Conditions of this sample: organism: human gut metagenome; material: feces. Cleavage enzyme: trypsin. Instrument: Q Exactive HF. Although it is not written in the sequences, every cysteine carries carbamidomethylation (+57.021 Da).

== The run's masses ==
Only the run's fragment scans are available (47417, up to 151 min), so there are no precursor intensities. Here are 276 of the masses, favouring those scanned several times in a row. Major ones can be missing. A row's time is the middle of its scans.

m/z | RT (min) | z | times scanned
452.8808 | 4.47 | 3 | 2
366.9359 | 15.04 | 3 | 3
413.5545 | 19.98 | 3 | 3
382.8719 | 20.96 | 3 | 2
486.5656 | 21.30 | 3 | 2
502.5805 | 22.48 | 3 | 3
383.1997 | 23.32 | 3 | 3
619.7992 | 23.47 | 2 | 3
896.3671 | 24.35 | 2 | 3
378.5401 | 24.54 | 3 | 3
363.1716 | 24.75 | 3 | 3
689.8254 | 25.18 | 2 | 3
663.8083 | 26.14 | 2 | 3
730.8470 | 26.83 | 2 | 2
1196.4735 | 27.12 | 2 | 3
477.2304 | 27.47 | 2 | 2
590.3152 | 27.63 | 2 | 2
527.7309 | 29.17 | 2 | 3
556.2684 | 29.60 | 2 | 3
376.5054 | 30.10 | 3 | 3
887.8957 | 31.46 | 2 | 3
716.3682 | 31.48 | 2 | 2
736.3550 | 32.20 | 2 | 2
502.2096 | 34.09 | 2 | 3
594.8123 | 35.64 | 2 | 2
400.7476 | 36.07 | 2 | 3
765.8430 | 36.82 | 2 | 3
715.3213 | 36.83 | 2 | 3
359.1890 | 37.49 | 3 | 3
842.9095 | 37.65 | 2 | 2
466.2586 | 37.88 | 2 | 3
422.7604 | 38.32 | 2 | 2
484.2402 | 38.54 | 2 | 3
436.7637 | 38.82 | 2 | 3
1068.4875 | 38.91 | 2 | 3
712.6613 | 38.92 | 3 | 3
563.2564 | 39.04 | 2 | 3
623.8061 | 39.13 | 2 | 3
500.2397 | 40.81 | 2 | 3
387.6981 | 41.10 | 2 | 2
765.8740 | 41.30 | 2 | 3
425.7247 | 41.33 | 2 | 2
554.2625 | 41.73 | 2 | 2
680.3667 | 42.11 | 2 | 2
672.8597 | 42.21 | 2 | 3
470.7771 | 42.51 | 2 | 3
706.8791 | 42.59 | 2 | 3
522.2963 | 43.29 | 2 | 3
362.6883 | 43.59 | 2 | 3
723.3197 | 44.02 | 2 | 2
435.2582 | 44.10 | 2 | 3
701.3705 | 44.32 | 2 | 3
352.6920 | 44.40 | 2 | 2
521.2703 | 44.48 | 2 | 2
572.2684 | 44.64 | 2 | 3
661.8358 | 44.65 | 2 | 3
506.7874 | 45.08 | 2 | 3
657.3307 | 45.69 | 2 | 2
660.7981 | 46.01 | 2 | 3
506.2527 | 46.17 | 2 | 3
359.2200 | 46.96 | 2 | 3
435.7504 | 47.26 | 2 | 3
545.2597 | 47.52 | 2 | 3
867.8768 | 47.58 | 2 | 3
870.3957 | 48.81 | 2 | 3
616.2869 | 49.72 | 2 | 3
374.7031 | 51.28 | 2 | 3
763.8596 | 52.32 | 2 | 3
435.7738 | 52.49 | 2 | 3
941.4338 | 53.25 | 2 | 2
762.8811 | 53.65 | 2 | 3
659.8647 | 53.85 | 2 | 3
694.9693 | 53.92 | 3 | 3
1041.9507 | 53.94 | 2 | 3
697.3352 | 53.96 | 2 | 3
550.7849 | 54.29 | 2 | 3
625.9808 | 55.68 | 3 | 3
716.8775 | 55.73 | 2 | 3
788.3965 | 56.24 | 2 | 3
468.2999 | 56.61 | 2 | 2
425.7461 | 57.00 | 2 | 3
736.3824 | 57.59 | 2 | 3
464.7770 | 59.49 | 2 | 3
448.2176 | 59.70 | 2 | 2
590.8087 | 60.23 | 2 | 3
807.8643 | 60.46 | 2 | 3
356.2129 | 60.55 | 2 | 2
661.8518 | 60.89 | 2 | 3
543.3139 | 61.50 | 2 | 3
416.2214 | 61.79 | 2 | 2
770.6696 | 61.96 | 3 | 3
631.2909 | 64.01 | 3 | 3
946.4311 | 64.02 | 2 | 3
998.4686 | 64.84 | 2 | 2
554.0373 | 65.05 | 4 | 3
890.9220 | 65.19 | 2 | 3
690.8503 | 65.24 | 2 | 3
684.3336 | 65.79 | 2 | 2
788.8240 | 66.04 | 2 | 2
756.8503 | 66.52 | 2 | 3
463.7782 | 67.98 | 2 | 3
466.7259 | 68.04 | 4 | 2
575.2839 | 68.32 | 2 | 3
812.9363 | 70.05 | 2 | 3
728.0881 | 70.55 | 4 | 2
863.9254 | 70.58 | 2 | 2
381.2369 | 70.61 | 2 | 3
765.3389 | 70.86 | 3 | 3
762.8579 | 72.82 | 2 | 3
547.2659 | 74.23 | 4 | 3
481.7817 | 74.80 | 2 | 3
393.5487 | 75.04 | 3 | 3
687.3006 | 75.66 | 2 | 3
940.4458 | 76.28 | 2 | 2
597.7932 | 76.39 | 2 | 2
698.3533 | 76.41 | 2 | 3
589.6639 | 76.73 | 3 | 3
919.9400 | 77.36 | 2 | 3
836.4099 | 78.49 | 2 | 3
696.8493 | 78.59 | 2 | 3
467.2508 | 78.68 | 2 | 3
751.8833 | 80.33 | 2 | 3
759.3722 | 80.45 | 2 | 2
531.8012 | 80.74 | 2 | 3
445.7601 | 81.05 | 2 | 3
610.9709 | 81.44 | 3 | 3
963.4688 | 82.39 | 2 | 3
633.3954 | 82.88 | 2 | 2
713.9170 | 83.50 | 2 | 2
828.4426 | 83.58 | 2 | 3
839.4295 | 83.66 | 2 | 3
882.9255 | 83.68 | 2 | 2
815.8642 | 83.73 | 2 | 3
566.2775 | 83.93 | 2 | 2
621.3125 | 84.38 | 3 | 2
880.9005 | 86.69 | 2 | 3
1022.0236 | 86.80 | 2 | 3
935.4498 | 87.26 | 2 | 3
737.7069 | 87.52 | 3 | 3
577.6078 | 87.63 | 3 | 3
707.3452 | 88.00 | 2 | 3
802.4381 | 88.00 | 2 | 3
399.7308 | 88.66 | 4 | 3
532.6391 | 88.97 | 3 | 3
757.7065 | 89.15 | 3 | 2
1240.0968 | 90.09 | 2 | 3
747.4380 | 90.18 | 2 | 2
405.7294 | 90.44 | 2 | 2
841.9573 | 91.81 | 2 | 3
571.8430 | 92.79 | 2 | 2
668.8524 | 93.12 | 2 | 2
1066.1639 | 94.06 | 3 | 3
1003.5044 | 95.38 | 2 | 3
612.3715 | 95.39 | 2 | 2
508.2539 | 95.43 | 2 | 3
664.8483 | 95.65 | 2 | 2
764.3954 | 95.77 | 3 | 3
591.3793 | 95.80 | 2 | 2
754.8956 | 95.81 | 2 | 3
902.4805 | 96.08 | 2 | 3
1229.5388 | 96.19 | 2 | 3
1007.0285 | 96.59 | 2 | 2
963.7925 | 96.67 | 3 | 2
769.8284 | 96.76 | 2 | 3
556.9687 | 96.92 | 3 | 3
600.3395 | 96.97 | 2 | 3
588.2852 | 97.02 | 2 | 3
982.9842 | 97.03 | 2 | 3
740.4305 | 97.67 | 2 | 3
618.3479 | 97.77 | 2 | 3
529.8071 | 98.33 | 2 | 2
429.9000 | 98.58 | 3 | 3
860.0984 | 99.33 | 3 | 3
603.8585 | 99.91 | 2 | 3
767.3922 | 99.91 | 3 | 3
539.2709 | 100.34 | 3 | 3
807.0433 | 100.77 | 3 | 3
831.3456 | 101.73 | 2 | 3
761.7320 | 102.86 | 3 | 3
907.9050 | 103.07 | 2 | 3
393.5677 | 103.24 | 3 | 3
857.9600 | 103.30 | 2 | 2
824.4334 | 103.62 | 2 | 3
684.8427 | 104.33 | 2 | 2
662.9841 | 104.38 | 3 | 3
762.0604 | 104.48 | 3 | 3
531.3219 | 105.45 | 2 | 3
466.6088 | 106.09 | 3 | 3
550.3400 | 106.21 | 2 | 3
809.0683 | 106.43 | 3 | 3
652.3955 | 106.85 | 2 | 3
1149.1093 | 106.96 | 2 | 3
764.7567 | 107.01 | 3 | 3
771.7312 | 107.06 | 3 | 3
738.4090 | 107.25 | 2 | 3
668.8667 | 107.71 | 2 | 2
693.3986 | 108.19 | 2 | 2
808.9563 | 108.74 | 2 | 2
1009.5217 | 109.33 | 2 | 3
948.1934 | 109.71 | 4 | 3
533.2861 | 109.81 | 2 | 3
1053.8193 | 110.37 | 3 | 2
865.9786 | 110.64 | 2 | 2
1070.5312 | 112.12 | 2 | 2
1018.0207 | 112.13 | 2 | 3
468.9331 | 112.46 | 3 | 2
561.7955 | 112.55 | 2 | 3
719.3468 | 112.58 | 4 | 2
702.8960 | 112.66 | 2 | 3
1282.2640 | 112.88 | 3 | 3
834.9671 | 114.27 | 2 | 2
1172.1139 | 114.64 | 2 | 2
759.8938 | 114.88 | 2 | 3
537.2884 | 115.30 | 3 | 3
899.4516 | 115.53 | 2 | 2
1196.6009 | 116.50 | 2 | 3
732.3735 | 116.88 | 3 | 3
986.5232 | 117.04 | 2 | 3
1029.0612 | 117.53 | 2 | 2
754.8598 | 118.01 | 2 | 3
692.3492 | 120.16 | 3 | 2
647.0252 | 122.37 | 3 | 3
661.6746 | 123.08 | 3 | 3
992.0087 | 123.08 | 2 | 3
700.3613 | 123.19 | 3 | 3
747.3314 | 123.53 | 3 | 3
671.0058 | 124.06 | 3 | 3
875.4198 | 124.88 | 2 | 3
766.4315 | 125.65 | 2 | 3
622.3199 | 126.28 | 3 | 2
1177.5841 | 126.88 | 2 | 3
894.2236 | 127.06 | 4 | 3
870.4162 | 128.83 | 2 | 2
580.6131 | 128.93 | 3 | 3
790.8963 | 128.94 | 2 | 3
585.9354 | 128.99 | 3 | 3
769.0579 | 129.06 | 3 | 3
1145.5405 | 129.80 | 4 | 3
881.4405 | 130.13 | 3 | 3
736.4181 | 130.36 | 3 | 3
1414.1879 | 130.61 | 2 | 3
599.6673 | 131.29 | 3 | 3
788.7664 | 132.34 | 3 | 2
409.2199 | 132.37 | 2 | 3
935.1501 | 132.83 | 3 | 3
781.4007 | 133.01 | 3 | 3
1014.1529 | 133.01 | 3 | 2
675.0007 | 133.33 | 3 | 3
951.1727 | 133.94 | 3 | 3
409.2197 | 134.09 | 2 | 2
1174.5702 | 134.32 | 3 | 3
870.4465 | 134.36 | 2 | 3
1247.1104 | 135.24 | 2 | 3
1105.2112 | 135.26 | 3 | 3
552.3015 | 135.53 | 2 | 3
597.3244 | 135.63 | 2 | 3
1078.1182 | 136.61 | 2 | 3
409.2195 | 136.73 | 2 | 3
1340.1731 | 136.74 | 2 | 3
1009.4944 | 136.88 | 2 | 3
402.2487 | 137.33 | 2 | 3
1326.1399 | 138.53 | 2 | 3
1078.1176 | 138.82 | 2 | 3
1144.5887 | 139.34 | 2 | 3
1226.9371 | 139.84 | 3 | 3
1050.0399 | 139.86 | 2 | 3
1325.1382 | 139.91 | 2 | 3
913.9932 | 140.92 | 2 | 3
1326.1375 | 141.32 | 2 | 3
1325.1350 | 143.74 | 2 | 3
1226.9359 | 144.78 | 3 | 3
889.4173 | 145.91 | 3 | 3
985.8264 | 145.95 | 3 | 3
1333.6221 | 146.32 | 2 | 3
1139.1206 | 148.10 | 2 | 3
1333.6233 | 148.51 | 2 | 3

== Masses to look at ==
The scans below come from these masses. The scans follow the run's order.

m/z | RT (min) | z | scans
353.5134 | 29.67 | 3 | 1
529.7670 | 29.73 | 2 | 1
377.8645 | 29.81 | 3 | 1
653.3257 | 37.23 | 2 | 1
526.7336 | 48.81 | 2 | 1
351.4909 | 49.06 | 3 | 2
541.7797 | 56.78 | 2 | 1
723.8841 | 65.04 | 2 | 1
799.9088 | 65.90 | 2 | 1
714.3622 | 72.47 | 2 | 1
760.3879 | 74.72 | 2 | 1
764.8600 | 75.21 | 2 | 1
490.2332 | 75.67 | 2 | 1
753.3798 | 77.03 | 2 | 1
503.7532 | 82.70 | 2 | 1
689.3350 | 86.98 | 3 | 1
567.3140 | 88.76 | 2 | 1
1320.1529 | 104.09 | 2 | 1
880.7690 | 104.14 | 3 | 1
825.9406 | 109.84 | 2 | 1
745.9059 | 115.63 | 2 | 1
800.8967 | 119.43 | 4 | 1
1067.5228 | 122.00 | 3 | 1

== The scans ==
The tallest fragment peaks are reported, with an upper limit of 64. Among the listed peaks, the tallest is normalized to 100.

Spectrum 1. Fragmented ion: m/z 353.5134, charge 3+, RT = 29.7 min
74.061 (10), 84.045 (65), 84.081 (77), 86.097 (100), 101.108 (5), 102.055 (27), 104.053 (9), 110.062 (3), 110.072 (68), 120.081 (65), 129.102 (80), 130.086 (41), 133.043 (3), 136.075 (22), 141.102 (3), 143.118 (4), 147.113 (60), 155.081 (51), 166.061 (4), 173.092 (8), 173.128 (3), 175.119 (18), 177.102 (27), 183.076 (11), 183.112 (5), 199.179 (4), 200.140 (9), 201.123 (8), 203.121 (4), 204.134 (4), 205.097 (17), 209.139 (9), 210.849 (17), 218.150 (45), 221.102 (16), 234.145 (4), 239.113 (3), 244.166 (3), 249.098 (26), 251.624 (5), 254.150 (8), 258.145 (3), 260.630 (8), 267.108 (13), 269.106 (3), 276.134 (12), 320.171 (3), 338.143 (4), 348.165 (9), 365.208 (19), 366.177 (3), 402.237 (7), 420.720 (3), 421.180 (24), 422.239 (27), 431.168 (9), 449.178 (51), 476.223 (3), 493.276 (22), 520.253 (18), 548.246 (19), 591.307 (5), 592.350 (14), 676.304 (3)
Sequence: EAEHVAGFAK (confidence 99%)
Annotation:
74.061	y1^2
84.045	imm E-18
84.081	imm K-17
101.108	imm K
102.055	a1
110.072	imm H
120.081	imm F
129.102	y1-18
130.086	y1-17
147.113	y1
173.092	a2
177.102	internal GF-28
183.076	b2-18
183.112	y3^2
200.140	y2-18
201.123	y2-17
205.097	internal GF
218.150	y2
239.113	internal EH-28
249.098	internal EH-18
267.108	internal EH
276.134	internal AGF
338.143	internal AEH
348.165	internal EHV-18
365.208	y7^2
366.177	internal EHV
420.720	y8-18^2
422.239	y4
449.178	b4-18
493.276	y5
548.246	b5-18
592.350	y6
676.304	b7-18

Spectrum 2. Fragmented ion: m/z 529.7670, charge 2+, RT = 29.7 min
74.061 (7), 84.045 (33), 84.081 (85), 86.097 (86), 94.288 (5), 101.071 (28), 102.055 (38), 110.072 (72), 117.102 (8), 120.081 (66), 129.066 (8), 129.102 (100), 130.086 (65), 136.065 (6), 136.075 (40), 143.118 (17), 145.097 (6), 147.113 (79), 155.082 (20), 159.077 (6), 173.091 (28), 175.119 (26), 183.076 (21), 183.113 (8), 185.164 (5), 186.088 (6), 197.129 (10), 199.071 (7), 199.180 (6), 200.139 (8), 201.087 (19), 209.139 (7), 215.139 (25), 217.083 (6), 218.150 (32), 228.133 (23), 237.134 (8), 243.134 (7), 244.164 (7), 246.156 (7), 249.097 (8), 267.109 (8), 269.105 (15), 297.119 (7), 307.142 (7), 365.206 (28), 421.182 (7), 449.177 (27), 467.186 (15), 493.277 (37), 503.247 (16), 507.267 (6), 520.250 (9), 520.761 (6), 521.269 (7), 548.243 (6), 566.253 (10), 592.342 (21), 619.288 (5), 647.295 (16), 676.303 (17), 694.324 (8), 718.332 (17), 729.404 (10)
The same neutral mass as scan 1, in a different charge state and at about the same time. The peaks in common include scan 1's y1, y2, y5, y6 and y7^2.
Sequence: EAEHVAGFAK (confidence 99%)
Annotation:
84.045	imm E-18
84.081	imm K-17
101.071	internal AG-28
102.055	a1
110.072	imm H
120.081	imm F
129.066	internal AG
129.102	y1-18
130.086	y1-17
147.113	y1
173.091	a2
183.076	b2-18
200.139	y2-18
201.087	b2
209.139	internal HV-28
218.150	y2
228.133	internal VAG
237.134	internal HV
249.097	internal EH-18
267.109	internal EH
365.206	y7^2
449.177	b4-18
467.186	b4
493.277	y5
520.761	precursor-18^2
548.243	b5-18
566.253	b5
592.342	y6
619.288	b6-18
676.303	b7-18
694.324	b7
729.404	y7

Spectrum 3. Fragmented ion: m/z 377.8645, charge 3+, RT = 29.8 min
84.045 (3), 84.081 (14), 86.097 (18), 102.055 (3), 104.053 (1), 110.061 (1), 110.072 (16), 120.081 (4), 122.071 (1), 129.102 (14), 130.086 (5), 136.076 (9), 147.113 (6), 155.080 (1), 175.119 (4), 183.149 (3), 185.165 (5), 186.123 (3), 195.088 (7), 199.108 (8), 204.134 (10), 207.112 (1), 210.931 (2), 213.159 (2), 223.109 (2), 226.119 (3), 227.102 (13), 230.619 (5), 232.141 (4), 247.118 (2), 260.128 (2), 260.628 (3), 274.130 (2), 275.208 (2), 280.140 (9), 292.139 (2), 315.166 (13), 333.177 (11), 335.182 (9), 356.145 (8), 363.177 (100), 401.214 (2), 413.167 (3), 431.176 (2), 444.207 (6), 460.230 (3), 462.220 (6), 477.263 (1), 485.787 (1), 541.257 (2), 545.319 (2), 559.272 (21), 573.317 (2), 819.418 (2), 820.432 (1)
Sequence: HGPAPIPEEGK (confidence 99%)
Annotation:
84.045	imm E-18
84.081	imm K-17
86.097	imm L/I
102.055	imm E
110.072	imm H
129.102	y1-18
130.086	y1-17
147.113	y1
155.080	internal GP
186.123	y2-18
195.088	b2
199.108	internal PE-28
204.134	y2
226.119	internal GPA
227.102	internal PE
230.619	b5^2
274.130	b3-18
280.140	y5^2
292.139	b3
315.166	y3-18
333.177	y3
335.182	a4
356.145	internal PEE
363.177	b4
413.167	internal PEEG
444.207	y4-18
460.230	b5
462.220	y4
541.257	y5-18
545.319	a6
559.272	y5
573.317	b6

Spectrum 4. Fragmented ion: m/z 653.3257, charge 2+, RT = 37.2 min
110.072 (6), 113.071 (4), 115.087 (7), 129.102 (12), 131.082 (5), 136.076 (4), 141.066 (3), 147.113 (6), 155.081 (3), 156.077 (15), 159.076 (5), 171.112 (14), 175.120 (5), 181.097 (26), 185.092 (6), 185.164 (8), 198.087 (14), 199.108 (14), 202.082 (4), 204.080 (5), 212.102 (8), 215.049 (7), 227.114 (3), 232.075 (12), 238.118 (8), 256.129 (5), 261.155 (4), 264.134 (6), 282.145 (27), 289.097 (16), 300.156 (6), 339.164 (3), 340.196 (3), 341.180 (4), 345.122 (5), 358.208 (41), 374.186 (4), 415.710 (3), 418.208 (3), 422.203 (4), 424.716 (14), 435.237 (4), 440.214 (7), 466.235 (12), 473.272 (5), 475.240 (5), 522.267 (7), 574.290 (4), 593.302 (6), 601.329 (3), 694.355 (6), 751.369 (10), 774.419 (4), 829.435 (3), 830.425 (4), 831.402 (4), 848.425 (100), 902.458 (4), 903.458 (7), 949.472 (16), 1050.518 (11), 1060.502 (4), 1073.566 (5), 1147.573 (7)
Sequence: GTPTTPGTASPYR (confidence 99%)
Annotation:
131.082	a2
136.076	imm Y
141.066	b2-18
155.081	internal PG
159.076	b2
171.112	internal TP-28
175.120	y1
181.097	internal TP-18
185.092	internal SP
199.108	internal TP
238.118	b3-18
256.129	b3
282.145	internal TPT-18
300.156	internal TPT
339.164	b4-18
415.710	y8-18^2
418.208	y3-17
424.716	y8^2
435.237	y3
440.214	b5-18
466.235	y9-18^2
475.240	y9^2
522.267	y4
574.290	y11^2
593.302	y5
694.355	y6
751.369	y7
831.402	y8-17
848.425	y8
949.472	y9
1050.518	y10
1147.573	y11

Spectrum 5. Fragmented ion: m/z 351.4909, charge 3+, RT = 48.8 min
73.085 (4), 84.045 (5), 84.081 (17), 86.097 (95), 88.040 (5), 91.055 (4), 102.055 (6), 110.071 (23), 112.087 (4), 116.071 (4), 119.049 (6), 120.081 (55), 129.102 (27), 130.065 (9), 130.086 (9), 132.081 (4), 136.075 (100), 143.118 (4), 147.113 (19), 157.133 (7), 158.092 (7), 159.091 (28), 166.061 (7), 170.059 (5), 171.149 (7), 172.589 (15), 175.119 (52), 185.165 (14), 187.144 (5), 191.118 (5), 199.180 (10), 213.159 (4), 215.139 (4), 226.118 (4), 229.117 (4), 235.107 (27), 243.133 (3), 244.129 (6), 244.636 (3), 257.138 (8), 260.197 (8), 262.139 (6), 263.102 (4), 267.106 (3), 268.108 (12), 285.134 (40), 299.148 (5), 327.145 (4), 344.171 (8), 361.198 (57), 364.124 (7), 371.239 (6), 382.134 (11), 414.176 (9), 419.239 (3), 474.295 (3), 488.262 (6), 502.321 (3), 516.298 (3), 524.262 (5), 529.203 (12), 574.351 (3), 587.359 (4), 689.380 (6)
Sequence: FHEDYWR (confidence 98%)
Annotation:
84.045	imm E-18
88.040	imm D
102.055	imm E
110.071	imm H
112.087	imm R-17
120.081	imm F
136.075	imm Y
158.092	y1-17
159.091	imm W
172.589	y2-17^2
175.119	y1
257.138	a2
267.106	internal HE
285.134	b2
344.171	y2-17
361.198	y2
364.124	internal HED-18
382.134	internal HED
414.176	b3
524.262	y3
529.203	b4

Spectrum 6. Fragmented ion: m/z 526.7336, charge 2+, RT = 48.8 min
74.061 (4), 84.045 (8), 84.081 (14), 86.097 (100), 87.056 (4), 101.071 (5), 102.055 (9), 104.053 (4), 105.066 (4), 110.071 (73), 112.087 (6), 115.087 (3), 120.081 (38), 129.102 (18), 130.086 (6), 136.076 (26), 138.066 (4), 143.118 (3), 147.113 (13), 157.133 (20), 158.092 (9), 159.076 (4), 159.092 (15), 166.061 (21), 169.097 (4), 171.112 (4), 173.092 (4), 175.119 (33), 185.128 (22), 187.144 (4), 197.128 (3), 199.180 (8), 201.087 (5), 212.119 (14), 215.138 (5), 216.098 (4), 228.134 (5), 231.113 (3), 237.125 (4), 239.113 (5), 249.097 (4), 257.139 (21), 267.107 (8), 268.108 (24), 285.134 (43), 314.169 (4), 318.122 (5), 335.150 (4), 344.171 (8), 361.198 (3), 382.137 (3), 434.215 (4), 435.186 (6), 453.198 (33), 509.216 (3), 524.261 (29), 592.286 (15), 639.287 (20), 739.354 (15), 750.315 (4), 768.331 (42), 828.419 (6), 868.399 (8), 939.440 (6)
Same neutral mass as scan 5, in a different charge state and at about the same time. The peaks in common include that scan's b2, y1, y2 and y3.
Sequence: FHEDYWR (confidence 99%)
Annotation:
84.045	imm E-18
102.055	imm E
110.071	imm H
112.087	imm R-17
120.081	imm F
136.076	imm Y
158.092	y1-17
159.092	imm W
175.119	y1
239.113	internal HE-28
249.097	internal HE-18
257.139	a2
267.107	internal HE
285.134	b2
344.171	y2-17
361.198	y2
382.137	internal HED
453.198	y6^2
524.261	y3
639.287	y4
750.315	y5-18
768.331	y5

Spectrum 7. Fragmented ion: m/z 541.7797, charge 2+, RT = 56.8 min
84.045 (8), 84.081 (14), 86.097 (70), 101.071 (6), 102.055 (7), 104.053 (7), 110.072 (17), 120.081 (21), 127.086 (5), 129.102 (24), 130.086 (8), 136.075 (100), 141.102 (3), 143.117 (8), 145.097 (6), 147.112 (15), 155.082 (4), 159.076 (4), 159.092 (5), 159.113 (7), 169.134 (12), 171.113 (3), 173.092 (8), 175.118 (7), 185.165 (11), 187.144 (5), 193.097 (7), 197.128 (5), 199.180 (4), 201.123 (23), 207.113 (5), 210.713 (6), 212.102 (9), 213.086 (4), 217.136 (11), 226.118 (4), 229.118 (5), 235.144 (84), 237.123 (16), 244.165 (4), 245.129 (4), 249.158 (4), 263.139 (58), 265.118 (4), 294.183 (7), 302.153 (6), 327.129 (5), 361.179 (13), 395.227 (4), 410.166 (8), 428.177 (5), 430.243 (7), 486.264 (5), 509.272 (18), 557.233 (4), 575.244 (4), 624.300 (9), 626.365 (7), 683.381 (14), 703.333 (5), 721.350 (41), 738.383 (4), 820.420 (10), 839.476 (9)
Sequence: VYVPDGGTFK (confidence 99%)
Annotation:
84.081	imm K-17
120.081	imm F
129.102	y1-18
130.086	y1-17
136.075	imm Y
147.112	y1
159.076	internal GT
169.134	internal VP-28
197.128	internal VP
213.086	internal PD
235.144	a2
245.129	b2-18
263.139	b2
294.183	y2
327.129	internal PDGG
361.179	y7^2
395.227	y3
428.177	internal PDGGT
509.272	y5
575.244	internal PDGGTF
624.300	y6
703.333	y7-18
721.350	y7
820.420	y8

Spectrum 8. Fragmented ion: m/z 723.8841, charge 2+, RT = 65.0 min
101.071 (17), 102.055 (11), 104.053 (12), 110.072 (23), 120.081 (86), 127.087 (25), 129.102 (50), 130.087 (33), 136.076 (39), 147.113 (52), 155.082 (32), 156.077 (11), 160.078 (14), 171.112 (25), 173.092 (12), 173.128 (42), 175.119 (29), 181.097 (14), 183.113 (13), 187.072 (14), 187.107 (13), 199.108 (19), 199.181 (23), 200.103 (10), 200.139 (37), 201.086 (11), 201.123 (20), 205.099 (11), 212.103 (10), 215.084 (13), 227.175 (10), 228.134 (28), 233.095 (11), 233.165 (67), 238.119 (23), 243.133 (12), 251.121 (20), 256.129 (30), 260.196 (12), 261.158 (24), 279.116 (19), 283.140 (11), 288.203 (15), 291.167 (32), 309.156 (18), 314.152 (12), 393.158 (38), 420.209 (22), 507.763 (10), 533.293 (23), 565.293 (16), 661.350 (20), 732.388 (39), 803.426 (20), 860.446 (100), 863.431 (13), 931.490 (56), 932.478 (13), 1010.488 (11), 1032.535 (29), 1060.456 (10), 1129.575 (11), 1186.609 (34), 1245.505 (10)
Sequence: IFGPTAGAAQLEGSK (confidence 99%)
Annotation:
101.071	imm Q
102.055	imm E
120.081	imm F
127.087	internal GP-28
129.102	y1-18
130.087	y1-17
147.113	y1
155.082	internal GP
171.112	internal PT-28
173.092	internal TA
181.097	internal PT-18
187.072	internal EG
199.108	internal PT
200.103	internal AQ
205.099	internal FG
233.165	a2
238.119	internal GPT-18
243.133	internal LE
256.129	internal GPT
261.158	b2
291.167	y3
420.209	y4
507.763	y11-18^2
533.293	y5
565.293	y12^2
661.350	y6
732.388	y7
803.426	y8
860.446	y9
931.490	y10
1032.535	y11
1129.575	y12
1186.609	y13

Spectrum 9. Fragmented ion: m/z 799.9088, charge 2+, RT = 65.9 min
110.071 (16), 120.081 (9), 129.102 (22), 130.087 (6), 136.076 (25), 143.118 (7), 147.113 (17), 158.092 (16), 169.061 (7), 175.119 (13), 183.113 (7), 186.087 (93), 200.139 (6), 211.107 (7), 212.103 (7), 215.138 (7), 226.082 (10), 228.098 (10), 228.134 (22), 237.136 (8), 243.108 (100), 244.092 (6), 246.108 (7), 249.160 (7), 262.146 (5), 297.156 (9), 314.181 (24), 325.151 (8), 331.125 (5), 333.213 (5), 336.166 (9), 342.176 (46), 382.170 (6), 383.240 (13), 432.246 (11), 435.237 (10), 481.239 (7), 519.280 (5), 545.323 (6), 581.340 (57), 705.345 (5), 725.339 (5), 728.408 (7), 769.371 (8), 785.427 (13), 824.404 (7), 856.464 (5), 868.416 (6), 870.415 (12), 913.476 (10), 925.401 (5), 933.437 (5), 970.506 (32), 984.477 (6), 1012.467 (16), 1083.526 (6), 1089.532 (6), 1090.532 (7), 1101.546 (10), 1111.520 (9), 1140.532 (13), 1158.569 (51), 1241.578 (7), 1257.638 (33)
Sequence: NAGVVGMGGAGFPTHVK (confidence 99%)
Annotation:
110.071	imm H
120.081	imm F
129.102	y1-18
130.087	y1-17
147.113	y1
158.092	a2
169.061	b2-17
186.087	b2
226.082	b3-17
228.134	internal AGV
237.136	internal HV
243.108	b3
314.181	a4
325.151	b4-17
336.166	internal PTH
342.176	b4
383.240	y3
435.237	internal PTHV
481.239	b6-17
581.340	y5
725.339	b9-18
728.408	y6
785.427	y7
856.464	y8
970.506	y10
1101.546	y11
1158.569	y12
1257.638	y13

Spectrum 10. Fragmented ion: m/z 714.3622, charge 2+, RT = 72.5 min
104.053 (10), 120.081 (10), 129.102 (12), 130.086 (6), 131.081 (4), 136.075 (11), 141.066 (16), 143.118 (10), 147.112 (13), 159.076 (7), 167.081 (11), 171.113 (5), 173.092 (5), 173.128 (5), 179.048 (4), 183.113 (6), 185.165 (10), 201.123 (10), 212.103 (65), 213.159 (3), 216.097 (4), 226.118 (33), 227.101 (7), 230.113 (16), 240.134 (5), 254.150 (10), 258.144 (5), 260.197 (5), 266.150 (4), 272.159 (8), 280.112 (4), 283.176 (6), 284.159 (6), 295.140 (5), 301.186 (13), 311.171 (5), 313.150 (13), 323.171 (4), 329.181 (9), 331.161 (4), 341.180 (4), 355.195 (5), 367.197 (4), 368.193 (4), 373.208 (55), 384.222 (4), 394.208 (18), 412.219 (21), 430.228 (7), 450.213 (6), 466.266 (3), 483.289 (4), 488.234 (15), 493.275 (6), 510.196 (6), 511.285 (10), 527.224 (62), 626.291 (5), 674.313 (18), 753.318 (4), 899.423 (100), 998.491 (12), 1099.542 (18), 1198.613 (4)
Sequence: GTAVTVPQWDPEK (confidence 99%)
Annotation:
129.102	y1-18
130.086	y1-17
131.081	a2
141.066	b2-18
143.118	internal AV-28
147.112	y1
159.076	b2
171.113	internal AV
173.092	internal TA
173.128	internal VT-28
183.113	internal VT-18
201.123	internal VT
212.103	b3-18
226.118	internal PQ
227.101	internal PE
230.113	b3
254.150	internal TAV-18
258.144	y2-18
272.159	internal TAV
301.186	a4
311.171	b4-18
329.181	b4
355.195	y3-18
373.208	y3
412.219	b5-18
430.228	b5
450.213	y7^2
488.234	y4
511.285	b6-18
527.224	internal PQWD
674.313	y5
753.318	internal PQWDPE
899.423	y7
998.491	y8
1099.542	y9
1198.613	y10

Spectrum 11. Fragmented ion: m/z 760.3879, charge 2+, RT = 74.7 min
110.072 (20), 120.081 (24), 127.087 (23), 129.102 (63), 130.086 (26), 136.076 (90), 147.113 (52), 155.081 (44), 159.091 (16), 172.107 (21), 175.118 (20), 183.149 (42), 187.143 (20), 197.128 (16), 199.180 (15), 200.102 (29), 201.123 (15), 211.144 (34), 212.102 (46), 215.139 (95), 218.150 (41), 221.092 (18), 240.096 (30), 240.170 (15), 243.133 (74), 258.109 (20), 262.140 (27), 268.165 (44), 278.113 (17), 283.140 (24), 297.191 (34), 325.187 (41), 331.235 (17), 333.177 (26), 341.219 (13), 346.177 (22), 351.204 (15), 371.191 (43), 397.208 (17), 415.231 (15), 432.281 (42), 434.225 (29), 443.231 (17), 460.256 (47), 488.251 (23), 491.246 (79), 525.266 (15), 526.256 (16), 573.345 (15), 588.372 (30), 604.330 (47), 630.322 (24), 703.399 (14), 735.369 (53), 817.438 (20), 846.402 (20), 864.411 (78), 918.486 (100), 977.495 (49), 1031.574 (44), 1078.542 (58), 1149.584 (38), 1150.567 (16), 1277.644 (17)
Sequence: unassigned

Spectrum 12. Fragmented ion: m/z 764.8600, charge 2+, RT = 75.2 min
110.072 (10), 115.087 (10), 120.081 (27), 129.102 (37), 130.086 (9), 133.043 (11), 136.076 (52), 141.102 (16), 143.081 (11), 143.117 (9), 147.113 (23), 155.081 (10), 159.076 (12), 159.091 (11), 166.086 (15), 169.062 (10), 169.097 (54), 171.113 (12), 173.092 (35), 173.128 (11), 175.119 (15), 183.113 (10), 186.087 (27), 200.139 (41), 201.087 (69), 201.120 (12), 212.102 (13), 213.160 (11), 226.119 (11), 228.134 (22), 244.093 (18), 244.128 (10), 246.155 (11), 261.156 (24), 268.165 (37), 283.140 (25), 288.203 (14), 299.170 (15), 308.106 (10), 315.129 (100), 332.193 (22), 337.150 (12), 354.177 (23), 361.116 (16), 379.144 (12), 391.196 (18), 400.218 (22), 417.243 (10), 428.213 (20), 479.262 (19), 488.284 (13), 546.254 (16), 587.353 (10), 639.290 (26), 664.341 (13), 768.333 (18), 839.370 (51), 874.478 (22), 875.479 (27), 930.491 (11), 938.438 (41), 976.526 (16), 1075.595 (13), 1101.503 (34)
Sequence: AENLYVAECFANK (confidence 99%)
Annotation:
120.081	imm F
129.102	y1-18
130.086	y1-17
133.043	imm C(cam)
136.076	imm Y
143.117	internal VA-28
147.113	y1
171.113	internal VA
173.092	a2
186.087	internal AN
200.139	internal NL-28
201.087	b2
228.134	internal NL
244.093	internal EN
244.128	y2-17
261.156	y2
308.106	internal CF
315.129	b3
332.193	y3
361.116	internal AEC
379.144	internal CFA
391.196	internal NLY
400.218	a4
428.213	b4
479.262	y4
639.290	y5
768.333	y6
839.370	y7
938.438	y8
1101.503	y9

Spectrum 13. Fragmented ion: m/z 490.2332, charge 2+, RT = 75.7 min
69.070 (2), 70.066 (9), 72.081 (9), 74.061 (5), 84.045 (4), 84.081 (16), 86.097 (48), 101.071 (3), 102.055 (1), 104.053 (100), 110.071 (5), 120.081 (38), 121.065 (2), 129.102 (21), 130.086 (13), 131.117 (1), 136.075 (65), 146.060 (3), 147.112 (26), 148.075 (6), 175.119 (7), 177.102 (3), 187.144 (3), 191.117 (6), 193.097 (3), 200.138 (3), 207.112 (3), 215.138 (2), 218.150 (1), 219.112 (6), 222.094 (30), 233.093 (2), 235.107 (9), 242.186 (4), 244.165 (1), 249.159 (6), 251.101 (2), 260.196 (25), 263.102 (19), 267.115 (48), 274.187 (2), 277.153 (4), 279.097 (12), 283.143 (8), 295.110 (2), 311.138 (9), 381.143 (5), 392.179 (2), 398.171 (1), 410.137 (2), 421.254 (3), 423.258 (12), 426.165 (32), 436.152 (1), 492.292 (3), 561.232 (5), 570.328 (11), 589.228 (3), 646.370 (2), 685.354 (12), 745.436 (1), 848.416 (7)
Sequence: MYDFYLK (confidence 99%)
Annotation:
84.081	imm K-17
86.097	imm L/I
104.053	imm M
120.081	imm F
129.102	y1-18
130.086	y1-17
136.075	imm Y
147.112	y1
235.107	internal DF-28
242.186	y2-18
251.101	internal YD-28
260.196	y2
263.102	internal DF
267.115	a2
277.153	y4-17^2
279.097	internal YD
283.143	internal FY-28
295.110	b2
311.138	internal FY
410.137	b3
423.258	y3
426.165	internal YDF
570.328	y4
589.228	internal YDFY
685.354	y5
848.416	y6

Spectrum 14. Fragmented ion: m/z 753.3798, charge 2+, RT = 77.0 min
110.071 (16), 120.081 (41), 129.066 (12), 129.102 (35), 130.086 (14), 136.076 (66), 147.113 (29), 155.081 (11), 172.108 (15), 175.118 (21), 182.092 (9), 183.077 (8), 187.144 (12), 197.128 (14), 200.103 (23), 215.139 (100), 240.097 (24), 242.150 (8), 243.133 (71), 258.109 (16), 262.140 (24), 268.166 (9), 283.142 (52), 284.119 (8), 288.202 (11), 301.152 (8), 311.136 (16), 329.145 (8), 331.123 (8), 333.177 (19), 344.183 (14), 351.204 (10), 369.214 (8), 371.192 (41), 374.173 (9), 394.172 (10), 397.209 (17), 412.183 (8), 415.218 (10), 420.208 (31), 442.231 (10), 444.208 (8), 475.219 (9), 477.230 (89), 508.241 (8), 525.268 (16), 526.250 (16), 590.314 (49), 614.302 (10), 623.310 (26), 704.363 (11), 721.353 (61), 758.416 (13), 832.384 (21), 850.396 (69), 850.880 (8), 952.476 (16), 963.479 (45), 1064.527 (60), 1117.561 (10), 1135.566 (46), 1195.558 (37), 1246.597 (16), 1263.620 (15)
Sequence: LEQATLEMLGSADK (confidence 99%)
Annotation:
129.102	y1-18
130.086	y1-17
147.113	y1
172.108	internal QA-28
200.103	internal QA
215.139	a2
240.097	internal EQ-18
243.133	b2
258.109	internal EQ
262.140	y2
301.152	internal QAT
311.136	internal EQA-18
329.145	internal EQA
331.123	internal GSAD
333.177	y3
344.183	internal TLE
371.192	b3
374.173	internal LEM
415.218	internal ATLE
420.208	y4
442.231	b4
475.219	internal TLEM
477.230	y5
525.268	b5-18
526.250	b5-17
590.314	y6
623.310	y12-18^2
721.353	y7
832.384	y8-18
850.396	y8
963.479	y9
1064.527	y10
1117.561	y11-18
1135.566	y11
1246.597	y12-17
1263.620	y12

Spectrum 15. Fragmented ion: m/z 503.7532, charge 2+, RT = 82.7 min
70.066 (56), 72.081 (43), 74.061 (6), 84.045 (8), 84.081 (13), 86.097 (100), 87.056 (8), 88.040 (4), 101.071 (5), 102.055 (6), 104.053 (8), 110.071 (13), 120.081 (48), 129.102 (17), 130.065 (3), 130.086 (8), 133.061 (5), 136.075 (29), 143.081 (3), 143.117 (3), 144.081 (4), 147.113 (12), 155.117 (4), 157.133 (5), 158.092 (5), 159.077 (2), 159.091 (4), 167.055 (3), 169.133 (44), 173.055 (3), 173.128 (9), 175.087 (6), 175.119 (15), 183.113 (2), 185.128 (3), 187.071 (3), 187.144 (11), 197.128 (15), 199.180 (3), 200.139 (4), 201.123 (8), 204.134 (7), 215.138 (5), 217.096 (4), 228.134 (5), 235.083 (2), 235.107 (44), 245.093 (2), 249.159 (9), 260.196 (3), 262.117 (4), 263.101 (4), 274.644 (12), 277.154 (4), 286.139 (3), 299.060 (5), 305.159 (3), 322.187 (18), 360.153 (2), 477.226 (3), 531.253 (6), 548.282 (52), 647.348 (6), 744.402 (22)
Sequence: DFPVPEFR (confidence 95%)
Annotation:
70.066	imm P
72.081	imm V
84.045	imm E-18
88.040	a1
102.055	imm E
120.081	imm F
158.092	y1-17
169.133	internal PV-28
175.119	y1
197.128	internal PV
235.107	a2
245.093	b2-18
263.101	b2
274.644	y4^2
305.159	y2-17
322.187	y2
360.153	b3
531.253	y4-17
548.282	y4
647.348	y5
744.402	y6

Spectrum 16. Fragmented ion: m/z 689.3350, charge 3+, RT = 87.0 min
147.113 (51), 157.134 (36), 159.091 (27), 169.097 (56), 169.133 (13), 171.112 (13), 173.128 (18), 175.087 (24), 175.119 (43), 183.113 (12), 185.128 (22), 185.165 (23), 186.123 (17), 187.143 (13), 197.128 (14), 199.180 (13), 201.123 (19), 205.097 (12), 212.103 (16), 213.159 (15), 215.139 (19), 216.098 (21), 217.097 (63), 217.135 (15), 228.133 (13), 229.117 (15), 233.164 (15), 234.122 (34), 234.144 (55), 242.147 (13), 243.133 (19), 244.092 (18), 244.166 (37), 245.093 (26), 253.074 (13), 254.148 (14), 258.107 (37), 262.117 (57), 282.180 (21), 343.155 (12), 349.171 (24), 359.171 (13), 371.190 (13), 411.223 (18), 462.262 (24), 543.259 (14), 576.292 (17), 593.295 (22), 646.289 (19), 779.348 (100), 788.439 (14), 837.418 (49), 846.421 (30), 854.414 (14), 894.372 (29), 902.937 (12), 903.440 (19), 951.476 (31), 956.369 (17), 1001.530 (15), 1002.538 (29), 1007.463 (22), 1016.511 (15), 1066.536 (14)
Sequence: FNPALEEEGKNPFMLDSK (confidence 99%)
Annotation:
147.113	y1
175.087	y3^2
234.122	a2
234.144	y2
245.093	b2-17
262.117	b2
282.180	internal PAL
349.171	y3
359.171	b3
411.223	internal PALE
593.295	y5
837.418	y7
854.414	y15^2
902.937	y16^2
903.440	y16^2 iso1
Likely co-fragmented peptide: GAEIIDPMNFDR (2+, m/z 689.33): y1 175.119, b3 258.107, b4 371.190, y6 779.348, y7 894.372, y8 1007.463

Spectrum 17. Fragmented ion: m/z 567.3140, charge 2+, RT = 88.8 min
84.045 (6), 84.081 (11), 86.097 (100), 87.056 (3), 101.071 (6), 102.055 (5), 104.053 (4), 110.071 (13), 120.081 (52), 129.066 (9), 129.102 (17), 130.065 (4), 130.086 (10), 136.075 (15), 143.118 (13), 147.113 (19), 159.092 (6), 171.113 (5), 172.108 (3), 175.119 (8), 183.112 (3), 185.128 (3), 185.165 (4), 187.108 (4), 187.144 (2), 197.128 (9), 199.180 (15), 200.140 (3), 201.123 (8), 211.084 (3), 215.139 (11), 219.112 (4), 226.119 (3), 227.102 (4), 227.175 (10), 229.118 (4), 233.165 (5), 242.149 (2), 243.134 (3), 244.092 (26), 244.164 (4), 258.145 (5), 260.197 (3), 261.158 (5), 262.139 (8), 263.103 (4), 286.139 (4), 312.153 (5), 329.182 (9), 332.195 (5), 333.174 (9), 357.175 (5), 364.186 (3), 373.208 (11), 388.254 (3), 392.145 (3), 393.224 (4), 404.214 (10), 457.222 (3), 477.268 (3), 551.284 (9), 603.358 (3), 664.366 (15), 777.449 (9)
Sequence: AGDLLLFAADK (confidence 99%)
Annotation:
84.081	imm K-17
86.097	imm L/I
101.071	a2
120.081	imm F
129.066	b2
129.102	y1-18
130.086	y1-17
147.113	y1
199.180	internal LL-28
201.123	internal DL-28
219.112	internal FA
227.175	internal LL
229.118	internal DL
233.165	internal LF-28
244.092	b3
261.158	internal LF
262.139	y2
286.139	internal GDL
329.182	a4
332.195	internal LFA
333.174	y3
357.175	b4
404.214	y4
551.284	y5
664.366	y6
777.449	y7

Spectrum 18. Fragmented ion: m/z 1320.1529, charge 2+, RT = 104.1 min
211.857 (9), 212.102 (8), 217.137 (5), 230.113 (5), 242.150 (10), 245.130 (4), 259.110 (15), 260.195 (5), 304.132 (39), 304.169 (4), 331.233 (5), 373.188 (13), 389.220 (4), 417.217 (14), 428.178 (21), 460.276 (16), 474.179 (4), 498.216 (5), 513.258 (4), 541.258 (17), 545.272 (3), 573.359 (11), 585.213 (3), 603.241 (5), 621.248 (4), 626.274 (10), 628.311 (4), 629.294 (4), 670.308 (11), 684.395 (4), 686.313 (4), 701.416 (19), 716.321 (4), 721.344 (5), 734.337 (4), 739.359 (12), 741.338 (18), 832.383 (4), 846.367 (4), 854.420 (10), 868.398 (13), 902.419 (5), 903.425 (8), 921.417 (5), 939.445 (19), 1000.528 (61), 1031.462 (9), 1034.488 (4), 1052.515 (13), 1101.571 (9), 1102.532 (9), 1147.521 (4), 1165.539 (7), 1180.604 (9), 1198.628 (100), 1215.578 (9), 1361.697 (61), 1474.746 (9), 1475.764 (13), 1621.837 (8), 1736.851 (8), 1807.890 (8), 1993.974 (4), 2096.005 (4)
Sequence: TAMLQTGEADFIYPTPSDQIEAIK (confidence 99%)
Annotation:
212.102	internal QT-18
217.137	internal ML-28
230.113	internal QT
242.150	internal LQ
245.130	internal ML
260.195	y2
304.132	b3
331.233	y3
373.188	internal MLQ
389.220	a4
417.217	b4
428.178	internal PSDQ
460.276	y4
498.216	internal PTPSD
541.258	internal PSDQI
545.272	b5
573.359	y5
626.274	internal PTPSDQ
628.311	b6-18
629.294	b6-17
684.395	y6-17
686.313	b7-17
701.416	y6
832.383	b8
903.425	b9
1000.528	y9
1101.571	y10
1147.521	b11-18
1165.539	b11
1180.604	y11-18
1198.628	y11
1361.697	y12
1621.837	y14
1736.851	b16
1807.890	y16
1993.974	y18

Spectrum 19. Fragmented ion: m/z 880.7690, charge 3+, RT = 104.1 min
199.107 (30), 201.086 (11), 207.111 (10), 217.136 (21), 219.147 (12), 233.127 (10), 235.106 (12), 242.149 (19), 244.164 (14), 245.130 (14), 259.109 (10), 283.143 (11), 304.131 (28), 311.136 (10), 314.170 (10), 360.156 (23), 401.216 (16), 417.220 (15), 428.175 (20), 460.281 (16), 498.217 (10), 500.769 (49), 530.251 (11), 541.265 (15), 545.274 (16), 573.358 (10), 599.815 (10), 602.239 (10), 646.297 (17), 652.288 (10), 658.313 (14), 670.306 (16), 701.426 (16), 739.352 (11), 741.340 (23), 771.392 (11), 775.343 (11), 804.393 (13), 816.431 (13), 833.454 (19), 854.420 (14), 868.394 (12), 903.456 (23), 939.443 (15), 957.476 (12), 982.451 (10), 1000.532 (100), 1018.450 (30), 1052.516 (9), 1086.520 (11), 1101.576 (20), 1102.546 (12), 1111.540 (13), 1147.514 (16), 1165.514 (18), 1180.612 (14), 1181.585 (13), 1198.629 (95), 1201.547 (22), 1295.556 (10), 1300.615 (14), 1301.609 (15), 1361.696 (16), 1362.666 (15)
Sequence: TAMLQTGEADFIYPTPSDQIEAIK via the M+1 peak (confidence 99%)
Annotation:
199.107	internal PT
201.086	internal EA
217.136	internal ML-28
242.149	internal LQ
245.130	internal ML
304.131	b3
314.170	internal IEA
417.220	b4
428.175	internal PSDQ
460.281	y4
498.217	internal PTPSD
500.769	y9^2
541.265	internal PSDQI
545.274	b5
573.358	y5
599.815	y11^2
670.306	internal PSDQIE
701.426	y6
816.431	y7
1000.532	y9
1018.450	b10
1101.576	y10
1147.514	b11-18
1165.514	b11
1180.612	y11-18
1181.585	y11-17
1198.629	y11
1361.696	y12

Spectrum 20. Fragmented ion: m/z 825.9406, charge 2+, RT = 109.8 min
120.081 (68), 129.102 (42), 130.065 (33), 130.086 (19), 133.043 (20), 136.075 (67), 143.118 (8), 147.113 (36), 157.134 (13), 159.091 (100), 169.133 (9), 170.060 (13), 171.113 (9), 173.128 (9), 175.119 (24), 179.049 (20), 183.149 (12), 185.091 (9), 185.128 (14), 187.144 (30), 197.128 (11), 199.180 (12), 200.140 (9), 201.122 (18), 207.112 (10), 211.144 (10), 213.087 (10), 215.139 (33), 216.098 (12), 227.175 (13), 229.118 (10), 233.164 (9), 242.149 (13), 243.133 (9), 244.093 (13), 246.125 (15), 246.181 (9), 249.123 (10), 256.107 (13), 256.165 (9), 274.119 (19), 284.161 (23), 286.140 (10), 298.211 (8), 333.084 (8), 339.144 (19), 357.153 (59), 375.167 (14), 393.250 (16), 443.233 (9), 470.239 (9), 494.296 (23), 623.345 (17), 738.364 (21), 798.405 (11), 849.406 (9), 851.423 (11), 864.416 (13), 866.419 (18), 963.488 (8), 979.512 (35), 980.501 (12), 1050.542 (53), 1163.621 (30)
Sequence: WSTLLALQDETFVK (confidence 99%)
Annotation:
120.081	imm F
129.102	y1-18
130.086	y1-17
147.113	y1
157.134	internal LA-28
159.091	imm W
185.128	internal LA
187.144	internal TL-28
197.128	internal TL-18
199.180	internal LL-28
215.139	internal TL
216.098	internal QD-28
227.175	internal LL
242.149	internal LQ
244.093	internal QD
246.125	a2
246.181	y2
249.123	internal TF
256.107	b2-18
274.119	b2
298.211	internal LLA
357.153	b3-18
375.167	b3
393.250	y3
470.239	b4-18
494.296	y4
623.345	y5
738.364	y6
849.406	y7-17
866.419	y7
979.512	y8
1050.542	y9
1163.621	y10

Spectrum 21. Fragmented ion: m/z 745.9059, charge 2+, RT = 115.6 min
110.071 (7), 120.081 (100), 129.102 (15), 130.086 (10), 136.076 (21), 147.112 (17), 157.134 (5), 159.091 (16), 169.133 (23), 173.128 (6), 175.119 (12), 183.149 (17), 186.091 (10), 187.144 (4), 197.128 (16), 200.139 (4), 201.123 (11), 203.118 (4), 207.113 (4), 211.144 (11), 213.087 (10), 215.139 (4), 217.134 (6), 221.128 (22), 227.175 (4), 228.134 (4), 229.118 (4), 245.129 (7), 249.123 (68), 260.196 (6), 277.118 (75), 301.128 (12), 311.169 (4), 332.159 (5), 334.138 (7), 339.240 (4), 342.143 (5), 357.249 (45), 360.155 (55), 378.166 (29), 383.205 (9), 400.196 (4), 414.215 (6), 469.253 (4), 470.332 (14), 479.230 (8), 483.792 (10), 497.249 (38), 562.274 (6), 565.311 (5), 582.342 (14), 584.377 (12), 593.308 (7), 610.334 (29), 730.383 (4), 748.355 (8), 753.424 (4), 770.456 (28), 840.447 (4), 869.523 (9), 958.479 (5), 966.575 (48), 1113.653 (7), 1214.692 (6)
Sequence: FETFPVWNLPLK (confidence 99%)
Annotation:
120.081	imm F
129.102	y1-18
130.086	y1-17
147.112	y1
159.091	imm W
169.133	internal PV-28
183.149	internal LP-28
197.128	internal PV
200.139	internal NL-28
211.144	internal LP
217.134	internal FP-28
228.134	internal NL
245.129	internal FP
249.123	a2
260.196	y2
277.118	b2
301.128	internal WN
339.240	y3-18
357.249	y3
360.155	b3-18
378.166	b3
383.205	internal PVW
400.196	internal VWN
414.215	internal WNL
470.332	y4
483.792	y8^2
497.249	internal PVWN
584.377	y5
610.334	internal PVWNL
753.424	y6-17
770.456	y6
869.523	y7
966.575	y8
1113.653	y9
1214.692	y10

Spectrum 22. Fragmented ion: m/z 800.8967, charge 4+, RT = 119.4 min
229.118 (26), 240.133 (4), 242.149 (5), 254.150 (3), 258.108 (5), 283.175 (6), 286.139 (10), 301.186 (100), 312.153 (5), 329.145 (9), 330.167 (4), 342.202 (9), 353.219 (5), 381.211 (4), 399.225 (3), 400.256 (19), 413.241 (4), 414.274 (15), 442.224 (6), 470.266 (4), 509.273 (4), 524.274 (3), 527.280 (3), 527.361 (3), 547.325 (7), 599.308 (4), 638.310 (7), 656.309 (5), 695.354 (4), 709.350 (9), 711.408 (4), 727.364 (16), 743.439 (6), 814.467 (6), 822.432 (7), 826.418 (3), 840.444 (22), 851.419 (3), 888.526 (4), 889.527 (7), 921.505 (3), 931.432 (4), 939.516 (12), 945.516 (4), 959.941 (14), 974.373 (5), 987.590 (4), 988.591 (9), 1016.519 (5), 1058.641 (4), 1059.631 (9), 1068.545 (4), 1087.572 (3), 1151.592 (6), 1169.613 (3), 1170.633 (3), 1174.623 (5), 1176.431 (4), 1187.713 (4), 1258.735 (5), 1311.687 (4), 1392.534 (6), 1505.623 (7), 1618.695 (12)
Sequence: DGIIQEALVETIGCTGMTHSAAMASEILPGK (confidence 80%); alternatively EGVIQEALVETIGCTGMTHSAAMASEILPGK (confidence 10%)
Different peptides fit this precursor.
Annotation, assuming the first:
229.118	internal VE
242.149	internal IQ
258.108	internal QE
283.175	y3-18
286.139	b3
301.186	y3
329.145	internal QEA
330.167	internal VET
342.202	internal LVE
381.211	b4-18
399.225	b4
413.241	internal EALV
414.274	y4
509.273	b5-18
527.280	b5
527.361	y5
638.310	b6-18
709.350	b7-18
727.364	b7
743.439	y7
814.467	y8
822.432	b8-18
840.444	b8
851.419	y17^2
921.505	b9-18
931.432	y18^2
939.516	b9
945.516	y9
959.941	y19^2
1068.545	b10
1087.572	y11
1151.592	b11-18
1169.613	b11
1174.623	y12
1311.687	y13

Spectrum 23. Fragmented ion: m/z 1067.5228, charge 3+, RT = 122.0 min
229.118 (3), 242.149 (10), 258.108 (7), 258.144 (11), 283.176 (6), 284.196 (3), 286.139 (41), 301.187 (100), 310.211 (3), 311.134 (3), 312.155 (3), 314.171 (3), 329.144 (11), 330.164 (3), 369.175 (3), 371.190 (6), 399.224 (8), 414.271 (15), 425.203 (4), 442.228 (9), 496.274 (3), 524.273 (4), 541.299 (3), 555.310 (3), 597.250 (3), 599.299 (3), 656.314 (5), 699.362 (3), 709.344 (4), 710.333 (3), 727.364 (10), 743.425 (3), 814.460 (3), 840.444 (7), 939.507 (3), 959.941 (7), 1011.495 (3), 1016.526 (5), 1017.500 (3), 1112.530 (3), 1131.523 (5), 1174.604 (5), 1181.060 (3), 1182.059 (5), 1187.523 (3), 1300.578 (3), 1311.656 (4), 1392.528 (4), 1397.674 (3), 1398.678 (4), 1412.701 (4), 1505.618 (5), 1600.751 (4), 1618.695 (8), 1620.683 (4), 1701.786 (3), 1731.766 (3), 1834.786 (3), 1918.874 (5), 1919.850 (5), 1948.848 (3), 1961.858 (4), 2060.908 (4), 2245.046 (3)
Sequence: DGIIQEALVETIGCTGMTHSAAMASEILPGK (confidence 90%)
Annotation:
229.118	internal VE
242.149	internal IQ
258.108	internal QE
258.144	a3
283.176	y3-18
284.196	internal GII
286.139	b3
301.187	y3
311.134	internal QEA-18
312.155	internal VET-18
314.171	internal EAL
329.144	internal QEA
330.164	internal VET
371.190	internal IQE
399.224	b4
414.271	y4
442.228	internal IQEA
656.314	b6
699.362	a7
709.344	b7-18
710.333	b7-17
727.364	b7
743.425	y7
814.460	y8
840.444	b8
939.507	b9
959.941	y19^2
1016.526	y10
1131.523	y22^2
1174.604	y12
1181.060	y23^2
1311.656	y13
1412.701	y14
1600.751	y16
1701.786	y17
1918.874	y19
2245.046	y22-17

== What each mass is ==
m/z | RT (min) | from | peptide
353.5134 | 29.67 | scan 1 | EAEHVAGFAK
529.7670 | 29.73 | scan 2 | EAEHVAGFAK
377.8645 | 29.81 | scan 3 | HGPAPIPEEGK
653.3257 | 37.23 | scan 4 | GTPTTPGTASPYR
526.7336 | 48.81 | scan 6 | FHEDYWR
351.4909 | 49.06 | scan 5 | FHEDYWR
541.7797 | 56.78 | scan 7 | VYVPDGGTFK
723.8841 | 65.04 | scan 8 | IFGPTAGAAQLEGSK
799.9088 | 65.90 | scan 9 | NAGVVGMGGAGFPTHVK
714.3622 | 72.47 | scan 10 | GTAVTVPQWDPEK
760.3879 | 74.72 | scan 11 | unassigned
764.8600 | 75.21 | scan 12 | AENLYVAECFANK
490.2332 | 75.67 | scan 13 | MYDFYLK
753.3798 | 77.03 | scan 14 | LEQATLEMLGSADK
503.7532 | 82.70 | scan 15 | DFPVPEFR
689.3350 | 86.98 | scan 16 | FNPALEEEGKNPFMLDSK
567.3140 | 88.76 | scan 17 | AGDLLLFAADK
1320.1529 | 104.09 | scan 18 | TAMLQTGEADFIYPTPSDQIEAIK
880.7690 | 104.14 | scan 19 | TAMLQTGEADFIYPTPSDQIEAIK via the M+1 peak
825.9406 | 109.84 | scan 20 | WSTLLALQDETFVK
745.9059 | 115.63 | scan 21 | FETFPVWNLPLK
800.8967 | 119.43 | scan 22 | DGIIQEALVETIGCTGMTHSAAMASEILPGK (uncertain)
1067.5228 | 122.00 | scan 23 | DGIIQEALVETIGCTGMTHSAAMASEILPGK